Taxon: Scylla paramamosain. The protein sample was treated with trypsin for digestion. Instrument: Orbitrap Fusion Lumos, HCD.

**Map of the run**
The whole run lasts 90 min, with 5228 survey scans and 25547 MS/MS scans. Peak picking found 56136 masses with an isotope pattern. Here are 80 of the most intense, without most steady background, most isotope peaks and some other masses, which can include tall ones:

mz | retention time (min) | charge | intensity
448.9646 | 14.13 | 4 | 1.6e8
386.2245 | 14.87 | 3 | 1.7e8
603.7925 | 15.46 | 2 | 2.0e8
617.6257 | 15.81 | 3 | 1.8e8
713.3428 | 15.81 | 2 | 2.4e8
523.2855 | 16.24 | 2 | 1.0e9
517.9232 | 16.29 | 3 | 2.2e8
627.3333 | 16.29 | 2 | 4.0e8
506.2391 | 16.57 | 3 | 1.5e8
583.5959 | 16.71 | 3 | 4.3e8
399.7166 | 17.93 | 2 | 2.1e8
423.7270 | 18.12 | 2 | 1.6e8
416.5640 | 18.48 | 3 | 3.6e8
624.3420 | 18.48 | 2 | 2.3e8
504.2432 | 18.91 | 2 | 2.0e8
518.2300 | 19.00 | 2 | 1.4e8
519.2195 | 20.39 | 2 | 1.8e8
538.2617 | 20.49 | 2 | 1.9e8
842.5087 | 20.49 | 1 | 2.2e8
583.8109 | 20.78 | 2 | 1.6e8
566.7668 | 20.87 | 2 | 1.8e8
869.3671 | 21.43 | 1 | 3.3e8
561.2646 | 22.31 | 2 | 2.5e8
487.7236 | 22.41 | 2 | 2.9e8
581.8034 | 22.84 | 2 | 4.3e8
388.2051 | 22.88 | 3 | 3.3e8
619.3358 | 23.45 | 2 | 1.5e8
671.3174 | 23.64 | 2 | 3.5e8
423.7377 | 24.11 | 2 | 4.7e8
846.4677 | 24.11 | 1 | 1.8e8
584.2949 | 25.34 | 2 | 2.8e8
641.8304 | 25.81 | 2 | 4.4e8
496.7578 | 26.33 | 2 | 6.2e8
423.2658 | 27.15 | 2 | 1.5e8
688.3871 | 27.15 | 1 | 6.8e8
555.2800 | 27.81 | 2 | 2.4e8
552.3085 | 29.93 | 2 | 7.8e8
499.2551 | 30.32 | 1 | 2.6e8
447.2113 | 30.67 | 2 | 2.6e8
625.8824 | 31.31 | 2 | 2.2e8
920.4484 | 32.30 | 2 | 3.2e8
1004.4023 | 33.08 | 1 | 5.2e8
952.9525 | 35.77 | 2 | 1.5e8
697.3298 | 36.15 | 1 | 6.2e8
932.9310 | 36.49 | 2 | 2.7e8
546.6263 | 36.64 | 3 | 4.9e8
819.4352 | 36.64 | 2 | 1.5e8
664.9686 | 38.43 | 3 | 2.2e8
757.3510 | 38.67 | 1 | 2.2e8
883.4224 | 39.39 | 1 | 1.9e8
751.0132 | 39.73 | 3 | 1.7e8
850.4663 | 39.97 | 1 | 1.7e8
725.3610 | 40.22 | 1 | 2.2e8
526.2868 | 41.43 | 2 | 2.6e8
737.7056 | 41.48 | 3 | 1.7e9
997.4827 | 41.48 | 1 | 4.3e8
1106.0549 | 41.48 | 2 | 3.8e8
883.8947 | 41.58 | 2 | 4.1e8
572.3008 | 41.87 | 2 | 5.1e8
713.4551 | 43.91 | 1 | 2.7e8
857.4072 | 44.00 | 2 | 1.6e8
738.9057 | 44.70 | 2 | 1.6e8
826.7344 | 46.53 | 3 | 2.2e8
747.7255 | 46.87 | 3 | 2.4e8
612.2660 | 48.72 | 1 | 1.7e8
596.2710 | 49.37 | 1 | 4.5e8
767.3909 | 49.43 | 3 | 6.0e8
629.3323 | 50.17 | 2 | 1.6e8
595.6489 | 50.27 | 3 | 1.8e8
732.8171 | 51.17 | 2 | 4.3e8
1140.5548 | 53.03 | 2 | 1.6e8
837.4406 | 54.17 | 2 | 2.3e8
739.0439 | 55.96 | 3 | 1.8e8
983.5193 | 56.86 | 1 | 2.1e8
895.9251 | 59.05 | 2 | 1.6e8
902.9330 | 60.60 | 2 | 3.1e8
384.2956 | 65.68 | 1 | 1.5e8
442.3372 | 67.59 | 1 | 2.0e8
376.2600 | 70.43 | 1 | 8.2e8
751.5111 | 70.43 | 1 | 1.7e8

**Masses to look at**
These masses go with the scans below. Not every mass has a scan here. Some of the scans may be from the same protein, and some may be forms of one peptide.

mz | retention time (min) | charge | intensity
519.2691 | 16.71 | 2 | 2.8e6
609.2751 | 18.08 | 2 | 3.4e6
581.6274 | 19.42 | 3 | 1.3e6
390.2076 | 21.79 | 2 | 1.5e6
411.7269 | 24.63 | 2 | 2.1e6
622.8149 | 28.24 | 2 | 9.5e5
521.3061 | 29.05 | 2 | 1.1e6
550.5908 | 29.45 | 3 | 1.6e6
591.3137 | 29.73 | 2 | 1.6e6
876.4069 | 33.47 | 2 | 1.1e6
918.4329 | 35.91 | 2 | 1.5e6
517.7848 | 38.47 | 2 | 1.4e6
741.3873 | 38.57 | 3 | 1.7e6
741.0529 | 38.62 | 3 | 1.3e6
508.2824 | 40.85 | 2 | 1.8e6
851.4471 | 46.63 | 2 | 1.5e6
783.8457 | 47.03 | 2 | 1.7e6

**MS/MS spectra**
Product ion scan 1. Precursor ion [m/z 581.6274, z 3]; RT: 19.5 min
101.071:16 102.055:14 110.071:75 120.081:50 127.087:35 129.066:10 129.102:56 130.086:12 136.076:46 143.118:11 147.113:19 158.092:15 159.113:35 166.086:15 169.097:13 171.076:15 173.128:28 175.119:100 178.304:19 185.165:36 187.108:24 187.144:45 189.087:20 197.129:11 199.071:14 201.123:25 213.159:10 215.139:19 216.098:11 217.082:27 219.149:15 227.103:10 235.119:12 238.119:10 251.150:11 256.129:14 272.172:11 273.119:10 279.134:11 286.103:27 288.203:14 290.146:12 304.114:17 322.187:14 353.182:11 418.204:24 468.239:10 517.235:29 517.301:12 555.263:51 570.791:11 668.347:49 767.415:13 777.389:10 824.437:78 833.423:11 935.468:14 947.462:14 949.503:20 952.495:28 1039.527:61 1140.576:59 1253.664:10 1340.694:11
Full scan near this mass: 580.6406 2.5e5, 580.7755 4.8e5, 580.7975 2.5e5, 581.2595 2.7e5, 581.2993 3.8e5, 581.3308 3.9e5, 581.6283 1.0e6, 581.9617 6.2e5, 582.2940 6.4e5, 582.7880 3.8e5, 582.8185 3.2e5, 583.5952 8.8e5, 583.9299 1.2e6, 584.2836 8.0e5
Suggested sequence: VSSESLTSQGVLHQDR
Confidence in the match: almost certain
Identified fragments:
immonium Q 101.07
immonium E 102.06
immonium H 110.07
y1-17 158.09
a2 159.11
b2-18 169.10
internal TS-18 171.08
internal SL-28 173.13
y1 175.12
internal VL-28 185.17
b2 187.11
internal LT-28 187.14
internal TS 189.09
internal LT-18 197.13
internal SE-18 199.07
internal SL 201.12
internal VL 213.16
internal LT 215.14
internal SQ 216.10
internal SE 217.08
internal LH 251.15
b3-18 256.13
y2-17 273.12
internal SSE-18 286.10
y2 290.15
internal SSE 304.11
y3 418.20
y8-17^2+ 468.24
y4 555.26
y10^2+ 570.79
y5 668.35
y6 767.42
y7 824.44
y8-17 935.47
y8 952.50
y9 1039.53
y10 1140.58
y11 1253.66
y12 1340.69

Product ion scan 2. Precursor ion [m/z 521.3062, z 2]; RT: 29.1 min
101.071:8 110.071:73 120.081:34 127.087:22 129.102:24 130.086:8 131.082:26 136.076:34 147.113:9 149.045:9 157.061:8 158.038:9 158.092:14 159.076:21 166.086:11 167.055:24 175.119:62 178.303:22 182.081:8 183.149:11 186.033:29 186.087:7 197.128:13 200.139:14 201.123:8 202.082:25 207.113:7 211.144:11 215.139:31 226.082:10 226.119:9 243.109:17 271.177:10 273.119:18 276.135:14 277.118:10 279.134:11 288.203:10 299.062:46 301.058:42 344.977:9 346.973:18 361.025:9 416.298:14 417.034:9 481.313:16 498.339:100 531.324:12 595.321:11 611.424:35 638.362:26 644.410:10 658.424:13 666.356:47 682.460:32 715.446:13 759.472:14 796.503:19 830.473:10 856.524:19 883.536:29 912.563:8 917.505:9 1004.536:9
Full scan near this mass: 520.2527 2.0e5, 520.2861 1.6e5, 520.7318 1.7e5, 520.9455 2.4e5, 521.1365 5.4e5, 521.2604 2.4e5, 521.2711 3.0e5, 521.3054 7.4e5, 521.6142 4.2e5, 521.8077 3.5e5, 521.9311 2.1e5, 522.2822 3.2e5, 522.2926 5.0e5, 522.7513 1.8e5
Suggested sequence: SASNALPLIR
Confidence in the match: almost certain
Identified fragments:
a2 131.08
y1-17 158.09
b2 159.08
y1 175.12
y2-17 271.18
internal ASN 273.12
y2 288.20
y4-17 481.31
y4 498.34
y5 611.42
y6 682.46
y7 796.50
y8 883.54

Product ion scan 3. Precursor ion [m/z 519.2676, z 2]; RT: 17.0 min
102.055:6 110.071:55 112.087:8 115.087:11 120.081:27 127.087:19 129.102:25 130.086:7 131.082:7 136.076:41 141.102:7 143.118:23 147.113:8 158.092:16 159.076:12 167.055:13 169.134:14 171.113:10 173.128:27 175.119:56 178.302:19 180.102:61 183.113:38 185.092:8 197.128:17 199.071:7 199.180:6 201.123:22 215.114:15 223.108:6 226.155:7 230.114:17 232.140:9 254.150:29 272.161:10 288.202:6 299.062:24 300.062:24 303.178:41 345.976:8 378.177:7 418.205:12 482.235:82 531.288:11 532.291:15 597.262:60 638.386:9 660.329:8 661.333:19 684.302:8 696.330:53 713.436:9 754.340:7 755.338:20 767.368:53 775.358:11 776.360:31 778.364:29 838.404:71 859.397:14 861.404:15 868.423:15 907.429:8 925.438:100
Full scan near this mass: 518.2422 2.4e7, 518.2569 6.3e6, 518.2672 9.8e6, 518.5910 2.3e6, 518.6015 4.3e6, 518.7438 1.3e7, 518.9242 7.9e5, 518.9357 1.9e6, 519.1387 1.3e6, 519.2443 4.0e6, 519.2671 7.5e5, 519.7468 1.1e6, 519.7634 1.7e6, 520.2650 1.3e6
Suggested sequence: unidentified

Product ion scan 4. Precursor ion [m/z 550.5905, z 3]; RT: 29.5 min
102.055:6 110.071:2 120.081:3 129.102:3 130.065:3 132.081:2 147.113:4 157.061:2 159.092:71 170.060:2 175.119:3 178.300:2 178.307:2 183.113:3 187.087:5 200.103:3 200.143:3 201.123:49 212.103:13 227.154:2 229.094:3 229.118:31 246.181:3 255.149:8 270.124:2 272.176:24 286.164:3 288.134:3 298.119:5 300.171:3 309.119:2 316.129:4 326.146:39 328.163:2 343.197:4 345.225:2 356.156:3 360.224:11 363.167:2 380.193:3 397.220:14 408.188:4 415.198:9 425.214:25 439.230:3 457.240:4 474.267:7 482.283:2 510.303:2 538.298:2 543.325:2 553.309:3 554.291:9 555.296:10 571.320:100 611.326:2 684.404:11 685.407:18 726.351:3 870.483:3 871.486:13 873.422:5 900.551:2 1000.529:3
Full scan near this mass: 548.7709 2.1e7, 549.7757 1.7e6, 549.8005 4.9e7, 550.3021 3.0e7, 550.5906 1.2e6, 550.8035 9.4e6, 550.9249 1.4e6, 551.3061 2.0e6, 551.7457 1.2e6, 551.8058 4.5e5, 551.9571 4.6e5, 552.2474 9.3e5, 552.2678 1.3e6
Suggested sequence: M(ox)QTATDIFDEHGLR
Confidence in the match: more likely than not
Identified fragments:
immonium E 102.06
immonium H 110.07
immonium F 120.08
y1 175.12
b2-64 212.10
y3 345.23
y4 482.28
y5 611.33
y6 726.35
y7 873.42

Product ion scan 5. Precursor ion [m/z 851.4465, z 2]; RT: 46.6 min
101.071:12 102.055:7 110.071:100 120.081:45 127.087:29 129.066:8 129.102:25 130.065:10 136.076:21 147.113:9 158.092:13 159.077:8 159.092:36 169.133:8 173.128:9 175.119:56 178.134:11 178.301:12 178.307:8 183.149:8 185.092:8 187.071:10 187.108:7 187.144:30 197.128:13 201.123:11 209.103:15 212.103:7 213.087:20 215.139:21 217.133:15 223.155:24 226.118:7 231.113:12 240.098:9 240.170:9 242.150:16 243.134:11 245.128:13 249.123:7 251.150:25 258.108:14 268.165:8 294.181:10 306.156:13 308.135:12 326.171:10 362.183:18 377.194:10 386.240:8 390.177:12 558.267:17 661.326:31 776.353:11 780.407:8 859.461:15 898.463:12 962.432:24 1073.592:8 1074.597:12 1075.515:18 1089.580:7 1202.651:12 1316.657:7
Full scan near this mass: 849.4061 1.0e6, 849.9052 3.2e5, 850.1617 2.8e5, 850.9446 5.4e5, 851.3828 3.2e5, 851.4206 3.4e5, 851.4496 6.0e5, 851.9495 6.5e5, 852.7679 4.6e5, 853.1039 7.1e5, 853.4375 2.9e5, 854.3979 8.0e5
Suggested sequence: AGEQLETLGESVAQLR as its M+1 isotope
Confidence in the match: more likely than not
Identified fragments:
a2 101.07
immonium E 102.06
b2 129.07
y1-17 158.09
y1 175.12
b3-18 240.10
b3 258.11
y8 859.46
y10 1073.59
y10 M+1 1074.60

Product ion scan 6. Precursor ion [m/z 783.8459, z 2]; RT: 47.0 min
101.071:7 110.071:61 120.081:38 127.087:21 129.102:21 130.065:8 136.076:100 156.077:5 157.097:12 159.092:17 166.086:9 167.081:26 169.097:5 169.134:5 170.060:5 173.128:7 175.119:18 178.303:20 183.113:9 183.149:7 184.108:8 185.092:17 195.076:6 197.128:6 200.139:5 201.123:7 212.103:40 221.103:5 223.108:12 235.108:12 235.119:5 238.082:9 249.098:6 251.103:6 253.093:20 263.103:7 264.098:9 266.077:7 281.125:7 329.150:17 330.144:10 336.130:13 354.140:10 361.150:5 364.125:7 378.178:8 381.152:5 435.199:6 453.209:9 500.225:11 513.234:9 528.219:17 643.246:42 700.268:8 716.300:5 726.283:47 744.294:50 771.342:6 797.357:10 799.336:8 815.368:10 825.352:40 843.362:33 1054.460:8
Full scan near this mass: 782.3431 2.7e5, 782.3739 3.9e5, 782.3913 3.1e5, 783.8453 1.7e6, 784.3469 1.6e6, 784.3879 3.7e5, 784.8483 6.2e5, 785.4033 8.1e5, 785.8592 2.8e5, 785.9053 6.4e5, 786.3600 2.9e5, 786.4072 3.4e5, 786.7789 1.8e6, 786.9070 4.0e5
Suggested sequence: DFQHDTVPNPSYF
Confidence in the match: almost certain
Identified fragments:
immonium Q 101.07
immonium H 110.07
immonium F 120.08
immonium Y 136.08
internal PS-28 157.10
y1 166.09
internal PS-18 167.08
internal VP-28 169.13
internal TV-28 173.13
internal TV-18 183.11
internal PN-28 184.11
internal PS 185.09
internal VP 197.13
internal TV 201.12
internal PN 212.10
internal SY-28 223.11
a2 235.11
internal SY 251.10
internal HD 253.09
b2 263.10
y2 329.15
internal HDT-18 336.13
internal HDT 354.14
internal QHD 381.15
internal HDTV 453.21
a4 500.23
y4 513.23
b4 528.22
b5 643.25
a6 716.30
b6-18 726.28
b6 744.29
a7 815.37
b7-18 825.35
b7 843.36
b9 1054.46

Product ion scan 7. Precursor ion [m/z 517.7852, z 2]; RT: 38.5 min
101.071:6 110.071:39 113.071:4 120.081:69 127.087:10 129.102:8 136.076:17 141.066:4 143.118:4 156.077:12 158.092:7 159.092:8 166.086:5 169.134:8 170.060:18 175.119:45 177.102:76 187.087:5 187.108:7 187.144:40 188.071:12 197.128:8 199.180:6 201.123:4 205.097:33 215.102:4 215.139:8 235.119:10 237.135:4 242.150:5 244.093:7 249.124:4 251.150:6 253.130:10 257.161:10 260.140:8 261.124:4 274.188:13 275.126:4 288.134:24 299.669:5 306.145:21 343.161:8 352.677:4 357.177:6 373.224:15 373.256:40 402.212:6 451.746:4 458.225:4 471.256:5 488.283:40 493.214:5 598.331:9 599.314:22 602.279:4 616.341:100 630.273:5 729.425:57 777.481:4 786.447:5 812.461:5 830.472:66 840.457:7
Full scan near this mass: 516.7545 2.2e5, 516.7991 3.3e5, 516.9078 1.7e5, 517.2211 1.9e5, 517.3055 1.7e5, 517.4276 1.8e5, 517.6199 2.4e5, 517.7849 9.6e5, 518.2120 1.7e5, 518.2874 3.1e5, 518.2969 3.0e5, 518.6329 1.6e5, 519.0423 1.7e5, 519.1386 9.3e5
Suggested sequence: GFTLQDVVR
Confidence in the match: almost certain
Identified fragments:
immonium Q 101.07
immonium F 120.08
y1-17 158.09
y1 175.12
a2 177.10
b2-18 187.09
internal DV-28 187.11
internal TL-28 187.14
internal TL-18 197.13
b2 205.10
internal DV 215.10
internal TL 215.14
internal LQ 242.15
internal QD 244.09
internal FT 249.12
y2-17 257.16
y2 274.19
b3-18 288.13
y5-18^2+ 299.67
b3 306.15
internal QDV 343.16
internal LQD 357.18
y3 373.26
internal TLQD 458.23
y4-17 471.26
y4 488.28
y5-18 598.33
y5-17 599.31
y5 616.34
y6 729.43
y7-18 812.46
y7 830.47

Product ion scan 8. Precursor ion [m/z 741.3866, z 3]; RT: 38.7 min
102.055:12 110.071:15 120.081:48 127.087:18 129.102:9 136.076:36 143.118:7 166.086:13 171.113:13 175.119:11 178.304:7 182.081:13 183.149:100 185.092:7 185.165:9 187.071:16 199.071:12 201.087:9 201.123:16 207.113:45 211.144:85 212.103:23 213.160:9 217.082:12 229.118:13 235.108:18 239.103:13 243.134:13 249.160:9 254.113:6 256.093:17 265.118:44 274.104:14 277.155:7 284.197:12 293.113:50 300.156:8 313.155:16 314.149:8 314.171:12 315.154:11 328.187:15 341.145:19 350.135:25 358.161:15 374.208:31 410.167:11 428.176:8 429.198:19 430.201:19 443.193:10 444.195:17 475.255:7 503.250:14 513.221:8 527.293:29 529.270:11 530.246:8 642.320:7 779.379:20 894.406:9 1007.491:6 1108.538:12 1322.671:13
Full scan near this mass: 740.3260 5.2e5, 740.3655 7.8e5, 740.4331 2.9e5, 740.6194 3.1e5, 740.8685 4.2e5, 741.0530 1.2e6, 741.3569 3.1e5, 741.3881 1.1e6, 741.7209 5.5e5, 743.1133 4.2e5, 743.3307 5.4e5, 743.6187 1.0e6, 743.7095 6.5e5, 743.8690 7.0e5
Suggested sequence: IPSSSSIQVTLTLDHDSPAPR as its M+1 isotope
Confidence in the match: highly likely
Identified fragments:
immonium H 110.07
y1 175.12
a2 183.15
b2 211.14
y6-17^2+ 313.16
y5 527.29
y6 642.32
y7 779.38
y8 894.41
y9 1007.49
y10 1108.54
y12 1322.67

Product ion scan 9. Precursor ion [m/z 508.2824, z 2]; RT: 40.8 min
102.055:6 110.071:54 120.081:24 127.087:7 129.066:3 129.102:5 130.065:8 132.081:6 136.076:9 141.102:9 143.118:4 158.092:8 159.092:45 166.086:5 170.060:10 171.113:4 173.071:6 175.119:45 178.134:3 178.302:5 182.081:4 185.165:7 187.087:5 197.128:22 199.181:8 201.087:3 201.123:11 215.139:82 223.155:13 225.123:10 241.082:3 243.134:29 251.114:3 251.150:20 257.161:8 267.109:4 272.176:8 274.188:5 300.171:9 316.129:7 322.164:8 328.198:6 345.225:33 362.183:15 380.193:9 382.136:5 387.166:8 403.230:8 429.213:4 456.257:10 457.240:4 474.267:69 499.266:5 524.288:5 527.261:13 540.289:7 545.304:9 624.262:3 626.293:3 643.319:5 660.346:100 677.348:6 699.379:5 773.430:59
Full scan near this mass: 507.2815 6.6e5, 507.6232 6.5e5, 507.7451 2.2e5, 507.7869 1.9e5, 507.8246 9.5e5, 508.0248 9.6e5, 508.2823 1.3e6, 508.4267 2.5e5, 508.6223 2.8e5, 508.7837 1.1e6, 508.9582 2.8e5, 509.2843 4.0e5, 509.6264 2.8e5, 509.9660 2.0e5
Suggested sequence: ELLWEAVR
Confidence in the match: almost certain
Identified fragments:
a1 102.06
internal AV-28 143.12
y1-17 158.09
immonium W 159.09
internal AV 171.11
y1 175.12
internal EA 201.09
a2 215.14
b2-18 225.12
b2 243.13
y2-17 257.16
internal LW-28 272.18
y2 274.19
internal LW 300.17
internal WE 316.13
y5-17^2+ 322.16
y3-17 328.20
y3 345.23
internal WEA 387.17
internal LWE 429.21
y4-18 456.26
y4-17 457.24
y4 474.27
b4-18 524.29
y5-17 643.32
y5 660.35
y6 773.43

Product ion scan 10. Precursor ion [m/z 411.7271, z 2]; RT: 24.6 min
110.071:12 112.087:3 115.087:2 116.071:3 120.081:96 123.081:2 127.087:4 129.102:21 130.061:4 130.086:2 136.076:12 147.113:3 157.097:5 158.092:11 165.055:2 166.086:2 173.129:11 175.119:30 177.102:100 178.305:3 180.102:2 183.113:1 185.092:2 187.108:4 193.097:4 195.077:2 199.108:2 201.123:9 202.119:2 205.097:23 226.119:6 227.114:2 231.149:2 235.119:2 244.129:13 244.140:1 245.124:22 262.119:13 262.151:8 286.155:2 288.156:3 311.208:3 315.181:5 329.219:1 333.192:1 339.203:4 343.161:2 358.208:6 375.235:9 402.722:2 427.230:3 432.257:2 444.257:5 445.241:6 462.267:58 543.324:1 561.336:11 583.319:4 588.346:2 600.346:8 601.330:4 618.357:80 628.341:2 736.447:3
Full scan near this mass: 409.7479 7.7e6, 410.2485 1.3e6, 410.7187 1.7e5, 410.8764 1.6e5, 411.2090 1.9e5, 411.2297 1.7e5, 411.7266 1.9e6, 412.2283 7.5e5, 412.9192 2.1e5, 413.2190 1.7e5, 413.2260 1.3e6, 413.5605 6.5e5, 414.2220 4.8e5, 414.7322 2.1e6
Suggested sequence: GFGVSLSR
Confidence in the match: highly likely
Identified fragments:
immonium R-17 112.09
immonium F 120.08
internal GV-28 129.10
internal GV 157.10
y1-17 158.09
internal SL-28 173.13
y1 175.12
a2 177.10
internal SL-18 183.11
internal VS 187.11
internal SL 201.12
b2 205.10
internal GVS-18 226.12
internal GVS 244.13
y2-18 244.14
y2-17 245.12
b3 262.12
y2 262.15
internal SLS 288.16
y3-17 358.21
y3 375.24
precursor-18^2+ 402.72
y4-18 444.26
y4-17 445.24
y4 462.27
y5-18 543.32
y5 561.34
y6-18 600.35
y6-17 601.33
y6 618.36

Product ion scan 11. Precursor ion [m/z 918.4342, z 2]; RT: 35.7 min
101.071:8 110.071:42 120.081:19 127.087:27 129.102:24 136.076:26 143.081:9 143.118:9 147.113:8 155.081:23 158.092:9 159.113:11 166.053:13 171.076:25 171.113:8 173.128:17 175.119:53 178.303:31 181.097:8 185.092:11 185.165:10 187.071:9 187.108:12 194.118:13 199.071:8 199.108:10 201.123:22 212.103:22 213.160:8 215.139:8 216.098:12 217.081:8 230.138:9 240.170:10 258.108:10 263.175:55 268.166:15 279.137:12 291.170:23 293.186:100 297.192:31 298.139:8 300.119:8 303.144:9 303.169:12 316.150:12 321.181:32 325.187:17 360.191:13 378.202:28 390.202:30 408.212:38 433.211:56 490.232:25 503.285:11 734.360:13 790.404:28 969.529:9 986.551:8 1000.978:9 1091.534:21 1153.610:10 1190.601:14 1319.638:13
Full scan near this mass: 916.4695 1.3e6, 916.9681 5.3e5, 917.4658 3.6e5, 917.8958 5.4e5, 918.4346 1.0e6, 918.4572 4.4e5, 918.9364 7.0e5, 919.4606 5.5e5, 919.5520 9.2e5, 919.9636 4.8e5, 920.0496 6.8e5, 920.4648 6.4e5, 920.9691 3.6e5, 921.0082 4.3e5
Suggested sequence: GGSDTVEVSVDASQLTDR
Confidence in the match: highly likely
Identified fragments:
immonium Q 101.07
y1-17 158.09
y1 175.12
y7 790.40
y10 1091.53
y11 1190.60
y12 1319.64

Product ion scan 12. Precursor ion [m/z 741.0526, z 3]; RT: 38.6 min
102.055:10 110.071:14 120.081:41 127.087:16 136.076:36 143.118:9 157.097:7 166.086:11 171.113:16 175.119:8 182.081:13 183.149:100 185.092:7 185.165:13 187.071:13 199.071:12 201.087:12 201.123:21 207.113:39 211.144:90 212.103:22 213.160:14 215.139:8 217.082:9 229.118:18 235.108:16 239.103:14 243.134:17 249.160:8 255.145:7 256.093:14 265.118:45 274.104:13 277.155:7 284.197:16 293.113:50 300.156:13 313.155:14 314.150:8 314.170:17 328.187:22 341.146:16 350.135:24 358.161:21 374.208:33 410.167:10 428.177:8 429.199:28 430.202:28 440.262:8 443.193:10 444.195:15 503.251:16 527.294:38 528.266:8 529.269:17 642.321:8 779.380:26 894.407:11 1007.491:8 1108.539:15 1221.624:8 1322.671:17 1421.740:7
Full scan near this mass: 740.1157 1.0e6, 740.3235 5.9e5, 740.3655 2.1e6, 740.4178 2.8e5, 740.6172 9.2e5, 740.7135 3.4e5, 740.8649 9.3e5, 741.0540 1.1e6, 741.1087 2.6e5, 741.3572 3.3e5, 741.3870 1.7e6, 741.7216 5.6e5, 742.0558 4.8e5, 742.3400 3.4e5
Suggested sequence: IPSSSSIQVTLTLDHDSPAPR
Confidence in the match: almost certain
Identified fragments:
immonium H 110.07
y1 175.12
a2 183.15
b2 211.14
y2-17 255.15
y6-17^2+ 313.16
y4 440.26
y5 527.29
y6 642.32
y7 779.38
y8 894.41
y9 1007.49
y10 1108.54
y11 1221.62
y12 1322.67
y13 1421.74

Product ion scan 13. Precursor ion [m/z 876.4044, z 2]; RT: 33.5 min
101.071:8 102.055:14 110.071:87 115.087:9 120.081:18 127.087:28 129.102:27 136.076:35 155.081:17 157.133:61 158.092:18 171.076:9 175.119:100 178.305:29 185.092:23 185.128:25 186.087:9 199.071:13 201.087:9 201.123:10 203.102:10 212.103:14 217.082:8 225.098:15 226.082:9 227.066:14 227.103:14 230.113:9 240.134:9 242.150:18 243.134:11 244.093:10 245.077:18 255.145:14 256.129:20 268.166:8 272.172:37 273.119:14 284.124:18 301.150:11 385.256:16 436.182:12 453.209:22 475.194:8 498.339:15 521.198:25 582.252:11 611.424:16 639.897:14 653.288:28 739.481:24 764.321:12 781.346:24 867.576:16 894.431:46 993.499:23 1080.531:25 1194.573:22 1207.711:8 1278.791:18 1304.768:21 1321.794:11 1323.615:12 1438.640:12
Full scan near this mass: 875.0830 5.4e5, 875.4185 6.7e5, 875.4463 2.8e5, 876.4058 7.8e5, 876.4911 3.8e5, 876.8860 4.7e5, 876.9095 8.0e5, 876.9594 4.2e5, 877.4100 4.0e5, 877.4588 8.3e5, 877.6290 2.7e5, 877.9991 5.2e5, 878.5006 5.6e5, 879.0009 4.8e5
Suggested sequence: ALEDENSVLQAEYDR
Confidence in the match: almost certain
Identified fragments:
immonium Q 101.07
immonium E 102.06
immonium Y 136.08
a2 157.13
y1-17 158.09
y1 175.12
b2 185.13
y2-17 273.12
internal NSV 301.15
y3-17 436.18
y3 453.21
y4 582.25
y5 653.29
y6-17 764.32
y6 781.35
y7 894.43
y8 993.50
y9 1080.53
y10 1194.57
y11 1323.62
y12 1438.64

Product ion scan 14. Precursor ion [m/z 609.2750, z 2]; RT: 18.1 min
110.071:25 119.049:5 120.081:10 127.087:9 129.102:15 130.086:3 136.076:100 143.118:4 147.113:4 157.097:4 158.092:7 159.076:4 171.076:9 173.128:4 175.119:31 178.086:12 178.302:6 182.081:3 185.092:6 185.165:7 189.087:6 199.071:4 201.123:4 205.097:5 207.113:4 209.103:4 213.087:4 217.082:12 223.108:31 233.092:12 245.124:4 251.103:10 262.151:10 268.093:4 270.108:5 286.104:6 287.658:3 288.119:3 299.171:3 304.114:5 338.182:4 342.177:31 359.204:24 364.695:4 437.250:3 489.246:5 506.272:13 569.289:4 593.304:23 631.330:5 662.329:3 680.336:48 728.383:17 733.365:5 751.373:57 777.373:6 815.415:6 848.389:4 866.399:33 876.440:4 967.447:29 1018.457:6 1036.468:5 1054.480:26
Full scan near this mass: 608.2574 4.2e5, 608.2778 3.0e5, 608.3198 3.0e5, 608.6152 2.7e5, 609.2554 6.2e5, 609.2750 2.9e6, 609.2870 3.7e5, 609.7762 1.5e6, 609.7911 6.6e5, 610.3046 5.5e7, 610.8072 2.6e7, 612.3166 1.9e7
Suggested sequence: YSTDASSFPSR
Confidence in the match: almost certain
Identified fragments:
immonium F 120.08
immonium Y 136.08
internal PS-28 157.10
y1-17 158.09
internal AS 159.08
internal ST-18 171.08
y1 175.12
internal PS 185.09
internal ST 189.09
internal TD-18 199.07
internal TD 217.08
a2 223.11
b2-18 233.09
y2-17 245.12
b2 251.10
y2 262.15
internal TDA-18 270.11
internal STD-18 286.10
internal TDA 288.12
internal STD 304.11
y3-17 342.18
y3 359.20
y4-17 489.25
y4 506.27
y5 593.30
y6-18 662.33
y6 680.34
y7-18 733.37
y7 751.37
y8-18 848.39
y8 866.40
y9 967.45
y10-18 1036.47
y10 1054.48

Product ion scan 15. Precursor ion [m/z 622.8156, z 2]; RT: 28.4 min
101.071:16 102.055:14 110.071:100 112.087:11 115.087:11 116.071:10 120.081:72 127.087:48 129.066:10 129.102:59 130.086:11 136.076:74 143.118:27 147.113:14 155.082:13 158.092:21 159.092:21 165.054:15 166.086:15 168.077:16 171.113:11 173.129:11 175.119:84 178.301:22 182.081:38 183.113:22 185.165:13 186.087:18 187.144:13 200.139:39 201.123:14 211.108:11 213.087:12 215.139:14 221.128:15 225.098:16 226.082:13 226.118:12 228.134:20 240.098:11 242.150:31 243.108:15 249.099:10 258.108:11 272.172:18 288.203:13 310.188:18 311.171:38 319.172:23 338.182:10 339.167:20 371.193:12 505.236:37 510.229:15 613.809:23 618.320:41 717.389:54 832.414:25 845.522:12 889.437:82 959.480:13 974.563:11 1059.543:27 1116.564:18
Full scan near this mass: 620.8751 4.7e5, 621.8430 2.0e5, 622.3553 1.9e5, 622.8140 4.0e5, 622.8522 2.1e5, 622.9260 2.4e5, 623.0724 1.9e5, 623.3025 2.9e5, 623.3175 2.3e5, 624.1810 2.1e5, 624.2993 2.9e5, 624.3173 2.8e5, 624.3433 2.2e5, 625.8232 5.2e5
Suggested sequence: QGGIGDVLGEGSR
Confidence in the match: almost certain
Identified fragments:
a1 101.07
immonium E 102.06
immonium R-17 112.09
a2 158.09
b2-18 168.08
y1 175.12
b2 186.09
b3-18 225.10
b3-17 226.08
internal GGI 228.13
b3 243.11
y3 319.17
b4-18 338.18
b4-17 339.17
y5 505.24
b6-18 510.23
precursor-18^2+ 613.81
y6 618.32
y7 717.39
y8 832.41
y9 889.44
y11 1059.54
y12 1116.56

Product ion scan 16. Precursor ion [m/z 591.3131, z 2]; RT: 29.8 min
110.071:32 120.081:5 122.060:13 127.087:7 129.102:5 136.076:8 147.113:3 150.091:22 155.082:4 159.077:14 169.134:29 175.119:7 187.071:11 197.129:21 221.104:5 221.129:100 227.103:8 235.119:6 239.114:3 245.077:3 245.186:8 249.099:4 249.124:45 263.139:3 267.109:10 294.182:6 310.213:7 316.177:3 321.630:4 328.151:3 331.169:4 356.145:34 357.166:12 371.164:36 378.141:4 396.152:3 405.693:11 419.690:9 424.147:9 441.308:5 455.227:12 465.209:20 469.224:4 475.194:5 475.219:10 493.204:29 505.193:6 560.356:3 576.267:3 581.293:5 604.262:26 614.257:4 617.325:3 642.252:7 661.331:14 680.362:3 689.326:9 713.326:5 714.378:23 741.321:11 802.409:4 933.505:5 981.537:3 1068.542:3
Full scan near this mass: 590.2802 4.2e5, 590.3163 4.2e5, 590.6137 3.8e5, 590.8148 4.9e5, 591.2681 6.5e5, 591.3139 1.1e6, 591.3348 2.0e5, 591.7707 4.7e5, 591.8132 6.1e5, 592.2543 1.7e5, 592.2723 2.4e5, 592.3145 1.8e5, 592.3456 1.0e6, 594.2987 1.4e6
Suggested sequence: EAGPLPALEER
Confidence in the match: highly likely
Identified fragments:
y1 175.12
y5 617.33
y6 714.38
y9 981.54

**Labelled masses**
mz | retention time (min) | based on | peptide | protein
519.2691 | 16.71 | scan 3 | not assigned | -
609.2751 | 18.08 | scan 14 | YSTDASSFPSR | Probable ATP-dependent RNA helicase DDX46 (A0AAW0T5X0)
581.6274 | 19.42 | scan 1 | VSSESLTSQGVLHQDR | Dystrophin (A0AAW0SKF8)
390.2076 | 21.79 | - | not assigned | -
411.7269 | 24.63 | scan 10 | GFGVSLSR | Integrin alpha-2 domain-containing protein (A0AAW0TEJ4)
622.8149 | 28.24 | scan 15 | QGGIGDVLGEGSR | Dystrophin (A0AAW0SKF8)
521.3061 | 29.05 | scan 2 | SASNALPLIR | Probable ATP-dependent RNA helicase DDX46 (A0AAW0T5X0)
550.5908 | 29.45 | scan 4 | M(ox)QTATDIFDEHGLR (uncertain) | Dystrophin (A0AAW0SKF8), if the peptide is right
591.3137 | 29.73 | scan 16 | EAGPLPALEER | Dystrophin (A0AAW0SKF8)
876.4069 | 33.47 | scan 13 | ALEDENSVLQAEYDR | Dystrophin (A0AAW0SKF8)
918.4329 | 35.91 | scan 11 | GGSDTVEVSVDASQLTDR | Integrin alpha-2 domain-containing protein (A0AAW0TEJ4)
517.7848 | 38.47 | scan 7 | GFTLQDVVR | Probable ATP-dependent RNA helicase DDX46 (A0AAW0T5X0)
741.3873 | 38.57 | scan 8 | IPSSSSIQVTLTLDHDSPAPR as its M+1 isotope | Integrin alpha-2 domain-containing protein (A0AAW0TEJ4)
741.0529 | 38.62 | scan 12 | IPSSSSIQVTLTLDHDSPAPR | Integrin alpha-2 domain-containing protein (A0AAW0TEJ4)
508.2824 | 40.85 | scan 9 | ELLWEAVR | Probable ATP-dependent RNA helicase DDX46 (A0AAW0T5X0)
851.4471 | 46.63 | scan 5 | AGEQLETLGESVAQLR as its M+1 isotope (uncertain) | Dystrophin (A0AAW0SKF8), if the peptide is right
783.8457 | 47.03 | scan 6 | DFQHDTVPNPSYF | Integrin alpha-2 domain-containing protein (A0AAW0TEJ4)

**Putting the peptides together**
- Scans 1, 13, 15 and 16: 4 peptides of Dystrophin (O3P69_020309, A0AAW0SKF8). These scans cover residues 356-368, 1638-1648, 1736-1751 and 6865-6879 of its 7792 residues. Scans 4 and 5 may belong here too.
- Scans 2, 7, 9 and 14: 4 peptides of Probable ATP-dependent RNA helicase DDX46 (O3P69_015446, A0AAW0T5X0). These scans cover residues 1136-1146, 1341-1350, 1395-1402 and 1453-1461 of its 1564 residues.
- Scans 6, 8, 10, 11 and 12: 4 peptides of Integrin alpha-2 domain-containing protein (O3P69_016477, A0AAW0TEJ4). These scans cover residues 265-277, 467-474, 539-559 and 731-748 of its 1068 residues.